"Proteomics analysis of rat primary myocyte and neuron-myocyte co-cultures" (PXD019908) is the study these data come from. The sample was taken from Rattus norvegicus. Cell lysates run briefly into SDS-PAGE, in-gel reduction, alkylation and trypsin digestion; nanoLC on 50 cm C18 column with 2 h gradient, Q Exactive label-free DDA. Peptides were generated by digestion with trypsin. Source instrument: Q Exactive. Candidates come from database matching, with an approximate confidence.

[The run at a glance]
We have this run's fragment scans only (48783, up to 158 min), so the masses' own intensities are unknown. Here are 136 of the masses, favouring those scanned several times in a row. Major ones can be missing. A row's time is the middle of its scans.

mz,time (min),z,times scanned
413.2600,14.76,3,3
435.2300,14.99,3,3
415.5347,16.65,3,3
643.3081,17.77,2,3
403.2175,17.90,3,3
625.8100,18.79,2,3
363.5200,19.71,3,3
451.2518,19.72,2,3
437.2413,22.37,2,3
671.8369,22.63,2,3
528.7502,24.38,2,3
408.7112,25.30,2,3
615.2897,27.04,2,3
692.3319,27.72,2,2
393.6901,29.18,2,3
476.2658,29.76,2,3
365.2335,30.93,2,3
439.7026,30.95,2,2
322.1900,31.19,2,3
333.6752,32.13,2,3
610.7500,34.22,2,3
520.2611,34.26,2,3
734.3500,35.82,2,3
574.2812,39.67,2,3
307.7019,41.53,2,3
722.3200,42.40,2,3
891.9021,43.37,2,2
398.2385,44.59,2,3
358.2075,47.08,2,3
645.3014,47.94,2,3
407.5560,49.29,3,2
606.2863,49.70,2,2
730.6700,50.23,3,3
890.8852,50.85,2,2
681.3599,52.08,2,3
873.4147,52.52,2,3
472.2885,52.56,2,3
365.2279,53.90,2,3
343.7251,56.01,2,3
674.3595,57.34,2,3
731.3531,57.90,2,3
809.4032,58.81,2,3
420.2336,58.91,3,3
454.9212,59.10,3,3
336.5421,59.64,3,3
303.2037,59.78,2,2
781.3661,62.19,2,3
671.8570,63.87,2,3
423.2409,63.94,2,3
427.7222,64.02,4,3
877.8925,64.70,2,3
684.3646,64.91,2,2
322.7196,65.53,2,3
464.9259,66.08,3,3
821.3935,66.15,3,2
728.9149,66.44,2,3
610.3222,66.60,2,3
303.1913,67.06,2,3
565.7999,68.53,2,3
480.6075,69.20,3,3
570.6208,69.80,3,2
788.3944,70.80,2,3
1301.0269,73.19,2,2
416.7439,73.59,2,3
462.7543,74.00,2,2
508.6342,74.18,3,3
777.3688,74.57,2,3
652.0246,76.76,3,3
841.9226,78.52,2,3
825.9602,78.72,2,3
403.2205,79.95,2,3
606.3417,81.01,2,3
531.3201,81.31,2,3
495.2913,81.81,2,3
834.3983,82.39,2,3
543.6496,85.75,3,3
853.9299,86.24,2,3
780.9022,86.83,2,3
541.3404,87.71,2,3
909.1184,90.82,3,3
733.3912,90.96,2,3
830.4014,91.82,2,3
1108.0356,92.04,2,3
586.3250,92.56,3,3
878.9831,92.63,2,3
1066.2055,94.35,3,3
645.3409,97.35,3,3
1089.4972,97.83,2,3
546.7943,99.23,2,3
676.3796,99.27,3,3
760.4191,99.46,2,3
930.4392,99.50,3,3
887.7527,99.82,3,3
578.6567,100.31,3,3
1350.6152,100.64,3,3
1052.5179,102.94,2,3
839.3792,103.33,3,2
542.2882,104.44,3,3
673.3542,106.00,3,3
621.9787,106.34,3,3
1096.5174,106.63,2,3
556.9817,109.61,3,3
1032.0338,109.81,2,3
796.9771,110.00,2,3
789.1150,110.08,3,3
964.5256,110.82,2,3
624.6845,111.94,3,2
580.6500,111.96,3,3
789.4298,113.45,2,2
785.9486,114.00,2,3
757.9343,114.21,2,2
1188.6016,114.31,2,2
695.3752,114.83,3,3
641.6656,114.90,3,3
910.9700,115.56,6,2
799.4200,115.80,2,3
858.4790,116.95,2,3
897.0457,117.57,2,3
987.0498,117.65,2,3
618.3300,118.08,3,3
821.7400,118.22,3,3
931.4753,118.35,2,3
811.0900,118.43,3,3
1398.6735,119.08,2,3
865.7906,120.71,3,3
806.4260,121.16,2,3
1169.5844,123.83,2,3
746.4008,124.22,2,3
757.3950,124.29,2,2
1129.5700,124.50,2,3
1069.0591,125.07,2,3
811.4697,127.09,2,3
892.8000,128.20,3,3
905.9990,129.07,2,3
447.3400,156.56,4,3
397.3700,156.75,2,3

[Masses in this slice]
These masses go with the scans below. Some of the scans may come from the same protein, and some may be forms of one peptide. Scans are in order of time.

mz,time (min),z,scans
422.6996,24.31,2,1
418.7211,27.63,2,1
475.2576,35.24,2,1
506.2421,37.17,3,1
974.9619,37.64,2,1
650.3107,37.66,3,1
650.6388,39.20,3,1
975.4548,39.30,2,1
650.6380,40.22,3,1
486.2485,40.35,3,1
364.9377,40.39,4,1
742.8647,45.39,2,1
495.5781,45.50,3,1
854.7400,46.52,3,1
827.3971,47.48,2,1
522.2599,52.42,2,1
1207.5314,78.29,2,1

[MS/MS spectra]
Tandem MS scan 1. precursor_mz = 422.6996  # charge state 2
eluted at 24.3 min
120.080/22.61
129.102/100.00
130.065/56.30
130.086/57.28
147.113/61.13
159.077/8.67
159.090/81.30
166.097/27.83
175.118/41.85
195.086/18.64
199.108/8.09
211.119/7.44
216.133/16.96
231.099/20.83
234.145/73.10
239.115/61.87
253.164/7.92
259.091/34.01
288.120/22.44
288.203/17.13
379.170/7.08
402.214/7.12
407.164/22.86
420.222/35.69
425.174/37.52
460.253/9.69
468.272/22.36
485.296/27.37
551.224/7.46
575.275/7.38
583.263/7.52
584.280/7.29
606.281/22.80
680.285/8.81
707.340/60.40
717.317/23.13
Matched peaks:
- y1+ +K, 147.113
- y2+ +S, 234.145
- y3+ +W, 420.222
- y5+ +GE, 606.281
- y6+ +T, 707.340
- b2+ +HT, 239.115
- b4+ +GE, 425.174
- y1-H2O+, 129.102
- y1-NH3+, 130.086
- y2-H2O+, 216.133
- y3-H2O+, 402.214
- b4-H2O+, 407.164
- b6-H2O+, 680.285
- a2+, 211.119
- internal TG, 159.077
- internal TGE, 288.120
- immonium W, 159.090
Match: HTGEWSK - 0.99

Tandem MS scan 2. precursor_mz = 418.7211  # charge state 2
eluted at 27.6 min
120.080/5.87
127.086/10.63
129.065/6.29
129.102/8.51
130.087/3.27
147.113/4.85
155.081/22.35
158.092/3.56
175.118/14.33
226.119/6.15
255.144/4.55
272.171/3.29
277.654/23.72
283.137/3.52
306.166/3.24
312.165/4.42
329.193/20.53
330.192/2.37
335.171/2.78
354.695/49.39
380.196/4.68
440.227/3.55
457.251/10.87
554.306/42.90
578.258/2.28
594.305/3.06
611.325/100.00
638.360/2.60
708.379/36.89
Matched peaks:
- y1+ +R, 175.118
- y2+ +P, 272.171
- y3+ +G, 329.193
- y4+ +Q, 457.251
- y5+ +P, 554.306
- y5++, 277.654
- y6+ +G, 611.325
- y6++, 306.166
- y7+ +P, 708.379
- y7++, 354.695
- b2+ +GA, 129.065
- b3+ +P, 226.119
- b4+ +G, 283.137
- b5+ +P, 380.196
- y1-NH3+, 158.092
- y2-NH3+, 255.144
- y3-NH3+, 312.165
- y4-NH3+, 440.227
- y6-NH3+, 594.305
- internal PG-CO, 127.086
- internal PG, 155.081
Match: GAPGPQGPR - 0.99

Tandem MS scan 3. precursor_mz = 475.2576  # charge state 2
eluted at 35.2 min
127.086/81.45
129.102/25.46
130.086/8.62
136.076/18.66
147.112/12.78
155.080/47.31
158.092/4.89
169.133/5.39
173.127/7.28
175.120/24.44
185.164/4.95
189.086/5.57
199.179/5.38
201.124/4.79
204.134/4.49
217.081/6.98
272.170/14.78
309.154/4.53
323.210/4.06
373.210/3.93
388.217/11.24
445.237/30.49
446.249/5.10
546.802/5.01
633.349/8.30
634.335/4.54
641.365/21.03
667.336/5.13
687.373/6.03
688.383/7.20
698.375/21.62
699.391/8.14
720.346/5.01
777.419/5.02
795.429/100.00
Matched peaks:
- y1+ +K, 147.112
- y2+ +G, 204.134
- y4+ +PS, 388.217
- y5+ +G, 445.237
- y7+ +PV, 641.365
- y8+ +G, 698.375
- y9+ +P, 795.429
- b2+ +GP, 155.080
- b4+ +PG, 309.154
- y1-H2O+, 129.102
- y1-NH3+, 130.086
- y9-H2O+, 777.419
- a2+, 127.086
Match: GPPGPVGPSGK - 0.99

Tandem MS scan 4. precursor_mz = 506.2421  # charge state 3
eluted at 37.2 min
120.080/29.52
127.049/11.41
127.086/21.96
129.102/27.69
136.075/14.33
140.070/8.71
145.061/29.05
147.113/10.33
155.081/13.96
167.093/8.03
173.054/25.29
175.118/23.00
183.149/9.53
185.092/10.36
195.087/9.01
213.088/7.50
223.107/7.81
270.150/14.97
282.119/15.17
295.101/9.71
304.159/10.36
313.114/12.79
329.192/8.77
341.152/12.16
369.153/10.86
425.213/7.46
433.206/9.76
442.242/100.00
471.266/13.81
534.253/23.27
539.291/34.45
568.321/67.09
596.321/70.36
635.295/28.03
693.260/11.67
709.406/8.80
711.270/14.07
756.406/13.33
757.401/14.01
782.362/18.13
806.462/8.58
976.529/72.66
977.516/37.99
Matched peaks:
- y1+ +R, 175.118
- y3+ +GP, 329.192
- y4+ +P(ox), 442.242
- y5+ +P, 539.291
- y5++, 270.150
- y6+ +G, 596.321
- y7+ +I, 709.406
- y8+ +P, 806.462
- y10+ +P(ox)G, 976.529
- b2+ +DG, 173.054
- b8+, 711.270
- y4-NH3+, 425.213
- b8-H2O+, 693.260
- a2+, 145.061
- internal GP-CO, 127.086
- internal GP, 155.081
- internal GH-CO, 167.093
- internal GH, 195.087
- internal SGH, 282.119
- internal SSGH, 369.153
Match: DGSSGHP(ox)GPIGPP(ox)GPR - 0.70

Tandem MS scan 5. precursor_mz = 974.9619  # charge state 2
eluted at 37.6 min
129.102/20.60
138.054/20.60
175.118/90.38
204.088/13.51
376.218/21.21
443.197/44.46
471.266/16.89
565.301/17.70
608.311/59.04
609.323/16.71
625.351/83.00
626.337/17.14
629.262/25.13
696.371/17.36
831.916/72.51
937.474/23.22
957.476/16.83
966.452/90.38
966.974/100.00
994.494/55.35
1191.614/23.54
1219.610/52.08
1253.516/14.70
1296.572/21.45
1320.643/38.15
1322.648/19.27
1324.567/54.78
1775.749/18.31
Matched peaks:
- y1+ +R, 175.118
- y5+, 471.266
- y7+ +PG, 625.351
- y8+ +A, 696.371
- y11+ +PSG, 937.474
- y12+ +G, 994.494
- y15+ +GPA, 1219.610
- y16+ +T, 1320.643
- y19++ +RGE, 831.916
- b4+, 443.197
- b6+ +GE, 629.262
- b15+, 1324.567
- y7-NH3+, 608.311
- precursor-NH3++, 966.452
Match: NGDRGETGPAGPSGAPGPAGAR - 0.90

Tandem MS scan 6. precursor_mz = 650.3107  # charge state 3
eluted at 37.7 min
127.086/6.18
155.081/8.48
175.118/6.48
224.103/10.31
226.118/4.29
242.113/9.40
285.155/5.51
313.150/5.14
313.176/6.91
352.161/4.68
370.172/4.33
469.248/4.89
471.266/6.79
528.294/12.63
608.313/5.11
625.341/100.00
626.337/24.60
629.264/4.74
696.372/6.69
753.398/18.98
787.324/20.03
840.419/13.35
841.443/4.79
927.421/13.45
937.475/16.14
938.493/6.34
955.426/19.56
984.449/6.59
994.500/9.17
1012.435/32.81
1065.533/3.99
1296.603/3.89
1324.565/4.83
The same neutral mass as scan 5, in a different charge state and at about the same time. Recurring here: scan 5's b6+, b15+, y1+, y5+, y7+, y8+, y11+ and y12+.
Matched peaks:
- y1+ +R, 175.118
- y5+, 471.266
- y6+ +G, 528.294
- y7+ +P, 625.341
- y7++, 313.176
- y8+ +A, 696.372
- y9+ +G, 753.398
- y10+ +S, 840.419
- y11+ +P, 937.475
- y11++, 469.248
- y12+ +G, 994.500
- y13+ +A, 1065.533
- b6+, 629.264
- b8+ +TG, 787.324
- b10+ +PA, 955.426
- b11+ +G, 1012.435
- b15+, 1324.565
- y7-NH3+, 608.313
- a10+, 927.421
- a11+, 984.449
- internal GP-CO, 127.086
- internal GP, 155.081
- internal GPS-H2O, 224.103
- internal GPA, 226.118
- internal GPS, 242.113
- internal AGPS, 313.150
Match: NGDRGETGPAGPSGAPGPAGAR - 0.99

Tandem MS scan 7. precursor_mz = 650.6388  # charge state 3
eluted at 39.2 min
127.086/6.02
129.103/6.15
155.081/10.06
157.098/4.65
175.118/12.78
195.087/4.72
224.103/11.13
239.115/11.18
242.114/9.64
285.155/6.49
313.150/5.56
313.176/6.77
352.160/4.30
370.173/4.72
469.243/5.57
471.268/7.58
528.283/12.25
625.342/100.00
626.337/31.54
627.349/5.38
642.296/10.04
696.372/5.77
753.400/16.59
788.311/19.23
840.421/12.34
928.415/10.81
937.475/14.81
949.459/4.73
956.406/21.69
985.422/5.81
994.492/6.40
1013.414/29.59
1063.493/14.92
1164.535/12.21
Compared with scan 6, the neutral mass is about 0.98 Da heavier. Recurring here: that scan's y7+, y7++, y8+, y9+, y10+, y11+, y11++ and y12+. Shifted by that mass: that scan's b8+ to 788.311, b10+ to 956.406, b11+ to 1013.414.
Matched peaks:
- y1+ +R, 175.118
- y5+, 471.268
- y6+ +G, 528.283
- y7+ +P, 625.342
- y7++, 313.176
- y8+ +A, 696.372
- y9+ +G, 753.400
- y10+ +S, 840.421
- y11+ +P, 937.475
- y11++, 469.243
- y12+ +G, 994.492
- b8+, 788.311
- b10+ +PA, 956.406
- b11+ +G, 1013.414
- a11+, 985.422
- internal GP-CO, 127.086
- internal GP, 155.081
- internal GPS-H2O, 224.103
- internal GPS, 242.114
- internal AGPS, 313.150
Match: N(deam)GDRGETGPAGPSGAPGPAGAR - 0.80

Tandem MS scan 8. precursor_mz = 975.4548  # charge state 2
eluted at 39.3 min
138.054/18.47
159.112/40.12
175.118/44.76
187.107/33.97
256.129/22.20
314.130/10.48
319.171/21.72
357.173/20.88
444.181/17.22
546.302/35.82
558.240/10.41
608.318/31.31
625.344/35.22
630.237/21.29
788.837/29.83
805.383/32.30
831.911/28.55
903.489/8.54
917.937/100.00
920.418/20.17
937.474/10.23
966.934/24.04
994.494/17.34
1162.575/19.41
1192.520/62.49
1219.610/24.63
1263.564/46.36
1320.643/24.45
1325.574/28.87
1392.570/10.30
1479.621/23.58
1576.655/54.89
Relative to scan 6, the neutral mass is about 0.98 Da heavier. Shared peaks include scan 6's y1+, y7+, y11+ and y12+. Moved by the same mass: that scan's b6+ to 630.237, b15+ to 1325.574.
Matched peaks:
- y1+ +R, 175.118
- y7+, 625.344
- y11+, 937.474
- y12+ +G, 994.494
- y14+ +PA, 1162.575
- y15+ +G, 1219.610
- y16+ +T, 1320.643
- y19++ +RGE, 831.911
- y21++ +GD, 917.937
- b4+, 444.181
- b6+ +GE, 630.237
- b15+, 1325.574
- b17+ +PG, 1479.621
- b18+ +P, 1576.655
- b18++, 788.837
- y7-NH3+, 608.318
- precursor-NH3++, 966.934
- internal TGP, 256.129
Match: N(deam)GDRGETGPAGPSGAPGPAGAR - 0.99

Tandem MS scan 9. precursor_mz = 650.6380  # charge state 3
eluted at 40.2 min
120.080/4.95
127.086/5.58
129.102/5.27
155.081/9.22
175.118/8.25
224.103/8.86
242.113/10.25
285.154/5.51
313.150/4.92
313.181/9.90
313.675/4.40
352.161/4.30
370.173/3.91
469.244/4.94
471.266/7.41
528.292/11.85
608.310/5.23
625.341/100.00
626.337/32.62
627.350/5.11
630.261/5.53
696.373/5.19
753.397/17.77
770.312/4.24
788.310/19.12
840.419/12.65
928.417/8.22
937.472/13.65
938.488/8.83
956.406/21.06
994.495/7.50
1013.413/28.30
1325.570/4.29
The same neutral mass as scan 8, at another charge. Shared peaks include that scan's b15+, y1+, y7+, y11+ and y12+.
Matched peaks:
- y1+ +R, 175.118
- y5+, 471.266
- y6+ +G, 528.292
- y7+ +P, 625.341
- y8+ +A, 696.373
- y9+ +G, 753.397
- y10+ +S, 840.419
- y11+ +P, 937.472
- y11++, 469.244
- y12+ +G, 994.495
- b8+, 788.310
- b10+ +PA, 956.406
- b11+ +G, 1013.413
- b15+, 1325.570
- y7-NH3+, 608.310
- b8-H2O+, 770.312
- internal GP-CO, 127.086
- internal GP, 155.081
- internal GPS-H2O, 224.103
- internal GPS, 242.113
- internal AGPS, 313.150
Match: N(deam)GDRGETGPAGPSGAPGPAGAR - 0.80

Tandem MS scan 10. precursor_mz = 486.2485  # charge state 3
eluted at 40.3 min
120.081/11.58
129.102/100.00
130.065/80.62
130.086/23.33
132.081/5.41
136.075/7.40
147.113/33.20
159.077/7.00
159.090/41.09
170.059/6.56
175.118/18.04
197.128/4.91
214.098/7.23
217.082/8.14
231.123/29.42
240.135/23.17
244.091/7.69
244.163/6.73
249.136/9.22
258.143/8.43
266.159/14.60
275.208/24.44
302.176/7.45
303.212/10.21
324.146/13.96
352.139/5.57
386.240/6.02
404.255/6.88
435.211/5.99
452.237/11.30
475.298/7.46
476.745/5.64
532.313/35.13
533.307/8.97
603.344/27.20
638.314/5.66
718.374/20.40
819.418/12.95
Matched peaks:
- y1+ +K, 147.113
- y2+ +K, 275.208
- y3+ +E, 404.255
- y5+ +GA, 532.313
- y6+ +A, 603.344
- y6++, 302.176
- y7+ +D, 718.374
- y8+ +T, 819.418
- b2+ +KH, 266.159
- b3+ +W, 452.237
- b4+ +W, 638.314
- y1-H2O+, 129.102
- y1-NH3+, 130.086
- y3-H2O+, 386.240
- y5-NH3++, 258.143
- b2-NH3+, 249.136
- b3-NH3+, 435.211
- internal TD, 217.082
- internal DAG, 244.091
- internal HW, 324.146
- immonium W, 159.090
Match: KHWWTDAGAEKK - 0.99

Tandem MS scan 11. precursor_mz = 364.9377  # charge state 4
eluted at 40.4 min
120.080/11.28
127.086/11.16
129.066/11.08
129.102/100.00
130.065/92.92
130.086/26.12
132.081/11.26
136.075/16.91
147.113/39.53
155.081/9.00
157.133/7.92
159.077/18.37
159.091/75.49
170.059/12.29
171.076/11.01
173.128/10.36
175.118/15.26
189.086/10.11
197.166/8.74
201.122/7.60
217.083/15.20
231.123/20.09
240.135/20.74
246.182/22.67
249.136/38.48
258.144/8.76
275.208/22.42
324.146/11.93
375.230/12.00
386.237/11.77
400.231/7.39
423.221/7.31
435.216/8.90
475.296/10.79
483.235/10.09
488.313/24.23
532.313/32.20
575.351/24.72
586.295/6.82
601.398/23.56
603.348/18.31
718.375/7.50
Same neutral mass as scan 10, at another charge and at about the same time. The peaks in common include that scan's y1+, y2+, y5+, y6+ and y7+.
Matched peaks:
- y1+ +K, 147.113
- y2+ +K, 275.208
- y4+ +AE, 475.296
- y5+ +G, 532.313
- y6+ +A, 603.348
- y7+ +D, 718.375
- y1-H2O+, 129.102
- y1-NH3+, 130.086
- y3-H2O+, 386.237
- y5-NH3++, 258.144
- b2-NH3+, 249.136
- b3-NH3+, 435.216
- immonium W, 159.091
Match: KHWWTDAGAEKK - 0.99

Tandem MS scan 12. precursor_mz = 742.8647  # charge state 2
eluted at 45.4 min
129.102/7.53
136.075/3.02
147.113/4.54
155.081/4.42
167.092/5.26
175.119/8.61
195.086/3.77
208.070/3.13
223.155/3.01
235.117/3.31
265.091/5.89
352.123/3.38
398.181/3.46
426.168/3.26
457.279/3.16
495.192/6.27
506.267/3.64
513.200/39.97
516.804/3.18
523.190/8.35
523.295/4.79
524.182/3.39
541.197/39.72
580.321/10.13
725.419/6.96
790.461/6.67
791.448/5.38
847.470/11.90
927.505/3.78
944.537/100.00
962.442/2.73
Matched peaks:
- y1+ +R, 175.119
- y5+, 523.295
- y6+ +G, 580.321
- y8+ +PI, 790.461
- y9+ +G, 847.470
- y10+ +P, 944.537
- b6+, 541.197
- b11+, 962.442
- y5-NH3+, 506.267
- y10-NH3+, 927.505
- b6-H2O+, 523.190
- internal PG, 155.081
- internal GH-CO, 167.092
- internal GH, 195.086
- internal HP, 235.117
Match: DGSSGHPGPIGPPGPR - 0.90

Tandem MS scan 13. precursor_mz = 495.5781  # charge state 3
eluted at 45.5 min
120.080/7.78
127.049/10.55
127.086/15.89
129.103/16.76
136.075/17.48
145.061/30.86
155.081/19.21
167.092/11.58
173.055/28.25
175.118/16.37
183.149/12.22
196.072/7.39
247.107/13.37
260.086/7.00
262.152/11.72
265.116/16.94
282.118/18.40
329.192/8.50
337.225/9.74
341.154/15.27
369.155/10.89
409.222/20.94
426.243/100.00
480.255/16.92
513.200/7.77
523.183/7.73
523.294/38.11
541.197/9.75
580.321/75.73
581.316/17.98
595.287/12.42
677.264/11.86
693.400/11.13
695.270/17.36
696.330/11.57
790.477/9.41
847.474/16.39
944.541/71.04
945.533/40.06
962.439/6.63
The same neutral mass as scan 12, in a different charge state and at about the same time. Recurring here: scan 12's b6+, y1+, y5+, y6+ and y9+.
Matched peaks:
- y1+ +R, 175.118
- y3+ +GP, 329.192
- y4+ +P, 426.243
- y5+ +P, 523.294
- y5++, 262.152
- y6+ +G, 580.321
- y7+ +I, 693.400
- y9+ +GP, 847.474
- b2+ +DG, 173.055
- b3+ +S, 260.086
- b6+ +SGH, 541.197
- b8+ +PG, 695.270
- y4-NH3+, 409.222
- b6-H2O+, 523.183
- b8-H2O+, 677.264
- a2+, 145.061
- a6+, 513.200
- internal PG-CO, 127.086
- internal PG, 155.081
- internal SGH, 282.118
Match: DGSSGHPGPIGPPGPR - 0.99

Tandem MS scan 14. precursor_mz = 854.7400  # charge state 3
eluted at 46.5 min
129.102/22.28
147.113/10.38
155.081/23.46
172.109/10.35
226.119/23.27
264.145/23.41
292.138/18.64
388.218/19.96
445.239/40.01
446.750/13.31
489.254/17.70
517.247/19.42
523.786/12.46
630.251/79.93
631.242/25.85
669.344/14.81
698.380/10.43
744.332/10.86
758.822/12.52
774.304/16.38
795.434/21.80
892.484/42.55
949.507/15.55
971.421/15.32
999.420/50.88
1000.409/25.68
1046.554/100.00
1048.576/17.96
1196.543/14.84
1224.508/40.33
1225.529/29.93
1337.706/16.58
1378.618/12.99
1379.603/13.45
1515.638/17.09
Matched peaks:
- y1+ +K, 147.113
- y4+ +PSG, 388.218
- y5+ +G, 445.239
- y8+ +GPV, 698.380
- y9+ +P, 795.434
- y10+ +P, 892.484
- y10++, 446.750
- y11+ +G, 949.507
- y12+ +P, 1046.554
- y12++, 523.786
- y15+ +PGH, 1337.706
- y15++, 669.344
- b6+, 630.251
- b8+ +GS, 774.304
- b11+ +PGA, 999.420
- b14+ +PGA, 1224.508
- b16+ +PG, 1378.618
- b17+ +H, 1515.638
- y1-H2O+, 129.102
- y6-NH3++, 264.145
- a11+, 971.421
- internal PG, 155.081
- internal PGA, 226.119
- internal PGH, 292.138
- internal PGAPGH, 517.247
Match: GDRGEN(deam)GSPGAPGAPGHPGPPGPVGPSGK picked at isotope +1 - 0.90

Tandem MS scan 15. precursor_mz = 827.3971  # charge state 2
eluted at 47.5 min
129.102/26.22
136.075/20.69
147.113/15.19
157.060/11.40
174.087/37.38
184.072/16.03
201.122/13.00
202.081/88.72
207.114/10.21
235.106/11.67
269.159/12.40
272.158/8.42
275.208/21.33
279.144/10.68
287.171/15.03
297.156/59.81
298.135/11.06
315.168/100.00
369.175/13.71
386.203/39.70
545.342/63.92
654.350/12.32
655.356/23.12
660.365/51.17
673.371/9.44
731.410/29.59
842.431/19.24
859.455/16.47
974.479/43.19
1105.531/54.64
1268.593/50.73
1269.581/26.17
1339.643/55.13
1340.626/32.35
Matched peaks:
- y1+ +K, 147.113
- y2+ +K, 275.208
- y5+ +GNV, 545.342
- y6+ +N(deam), 660.365
- y7+ +A, 731.410
- y8+ +Q, 859.455
- y9+ +D, 974.479
- y10+ +M, 1105.531
- y11+ +Y, 1268.593
- y12+ +A, 1339.643
- b2+ +NS, 202.081
- b3+ +I, 315.168
- b4+ +A, 386.203
- y1-H2O+, 129.102
- y8-NH3+, 842.431
- b2-H2O+, 184.072
- b3-H2O+, 297.156
- b3-NH3+, 298.135
- b4-NH3+, 369.175
- a2+, 174.087
- a3+, 287.171
- internal SI, 201.122
- internal AY-CO, 207.114
- internal AY, 235.106
- internal SIA, 272.158
- immonium Y, 136.075
Match: NSIAYMDQAN(deam)GNVKK - 0.99

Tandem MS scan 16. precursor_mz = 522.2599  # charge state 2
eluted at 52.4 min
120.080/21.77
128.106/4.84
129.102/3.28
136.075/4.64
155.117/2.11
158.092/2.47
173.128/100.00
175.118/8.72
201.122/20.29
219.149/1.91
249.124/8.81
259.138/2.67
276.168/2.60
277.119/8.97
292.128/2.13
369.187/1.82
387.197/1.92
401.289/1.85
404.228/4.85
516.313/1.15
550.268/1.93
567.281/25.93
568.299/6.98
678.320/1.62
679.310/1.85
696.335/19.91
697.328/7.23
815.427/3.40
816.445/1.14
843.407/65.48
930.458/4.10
Matched peaks:
- y1+ +R, 175.118
- y2+ +T, 276.168
- y3+ +Q, 404.228
- y4+ +Y, 567.281
- y5+ +E, 696.335
- y6+ +F, 843.407
- b2+ +TV, 201.122
- y1-NH3+, 158.092
- y2-NH3+, 259.138
- y3-NH3+, 387.197
- y4-NH3+, 550.268
- y5-H2O+, 678.320
- y5-NH3+, 679.310
- a2+, 173.128
- internal FE-CO, 249.124
- internal FE, 277.119
- internal YQ, 292.128
- immonium F, 120.080
- immonium Y, 136.075
Match: TVFEYQTR - 0.99

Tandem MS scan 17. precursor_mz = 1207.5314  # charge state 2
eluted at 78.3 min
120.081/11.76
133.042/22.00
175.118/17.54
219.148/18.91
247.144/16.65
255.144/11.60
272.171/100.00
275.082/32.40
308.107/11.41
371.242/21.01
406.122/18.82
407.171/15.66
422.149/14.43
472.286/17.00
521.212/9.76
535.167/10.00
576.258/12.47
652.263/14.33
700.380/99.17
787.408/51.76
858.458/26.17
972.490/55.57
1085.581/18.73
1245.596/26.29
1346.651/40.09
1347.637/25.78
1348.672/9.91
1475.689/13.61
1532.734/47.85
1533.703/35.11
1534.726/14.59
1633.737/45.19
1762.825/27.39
Matched peaks:
- y1+ +R, 175.118
- y2+ +P, 272.171
- y3+ +V, 371.242
- y4+ +T, 472.286
- y6+ +PM, 700.380
- y7+ +S, 787.408
- y8+ +A, 858.458
- y9+ +N, 972.490
- y10+ +I, 1085.581
- y11+ +C(cam), 1245.596
- y12+ +T, 1346.651
- y13+ +E, 1475.689
- y14+ +G, 1532.734
- y15+ +T, 1633.737
- y16+ +E, 1762.825
- b2+ +VF, 247.144
- b3+ +C(cam), 407.171
- b4+ +N, 521.212
- b5+ +M, 652.263
- y2-NH3+, 255.144
- a2+, 219.148
- internal C(cam)N, 275.082
- internal FC(cam), 308.107
- internal C(cam)NM, 406.122
- internal FC(cam)N, 422.149
- immonium F, 120.081
- immonium C(cam), 133.042
Match: VFC(cam)NMETGETC(cam)INASPMTVPR - 0.99

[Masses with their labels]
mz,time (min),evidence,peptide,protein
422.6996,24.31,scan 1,HTGEWSK,Col3a1
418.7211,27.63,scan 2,GAPGPQGPR,Col3a1
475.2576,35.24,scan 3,GPPGPVGPSGK,Col3a1 (or a close relative)
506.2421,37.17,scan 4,DGSSGHP(ox)GPIGPP(ox)GPR (uncertain),"Col3a1, if the peptide is right"
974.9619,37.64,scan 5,NGDRGETGPAGPSGAPGPAGAR,Col3a1
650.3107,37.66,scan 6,NGDRGETGPAGPSGAPGPAGAR,Col3a1
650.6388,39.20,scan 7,N(deam)GDRGETGPAGPSGAPGPAGAR (uncertain),"Col3a1, if the peptide is right"
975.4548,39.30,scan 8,N(deam)GDRGETGPAGPSGAPGPAGAR,Col3a1
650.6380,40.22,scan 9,N(deam)GDRGETGPAGPSGAPGPAGAR (uncertain),"Col3a1, if the peptide is right"
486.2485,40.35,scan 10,KHWWTDAGAEKK,Col3a1
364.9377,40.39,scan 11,KHWWTDAGAEKK,Col3a1
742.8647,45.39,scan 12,DGSSGHPGPIGPPGPR,Col3a1
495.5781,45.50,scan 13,DGSSGHPGPIGPPGPR,Col3a1
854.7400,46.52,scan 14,GDRGEN(deam)GSPGAPGAPGHPGPPGPVGPSGK picked at isotope +1,Col3a1
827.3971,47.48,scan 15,NSIAYMDQAN(deam)GNVKK,Col3a1
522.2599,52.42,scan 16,TVFEYQTR,Col3a1
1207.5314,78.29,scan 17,VFC(cam)NMETGETC(cam)INASPMTVPR,Col3a1

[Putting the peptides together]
- Scans 1, 2, 3, 5, 6, 8, 10, 11, 12, 13, 14, 15, 16 and 17: 10 peptides of Collagen alpha-1(III) chain (Col3a1, P13941). These scans cover residues 1031-1090, 1150-1165, 1289-1321, 1371-1385 and 1417-1431 of its 1463 residues. 1 of the peptides could also come from a close relative. Scans 4, 7 and 9 may belong here too.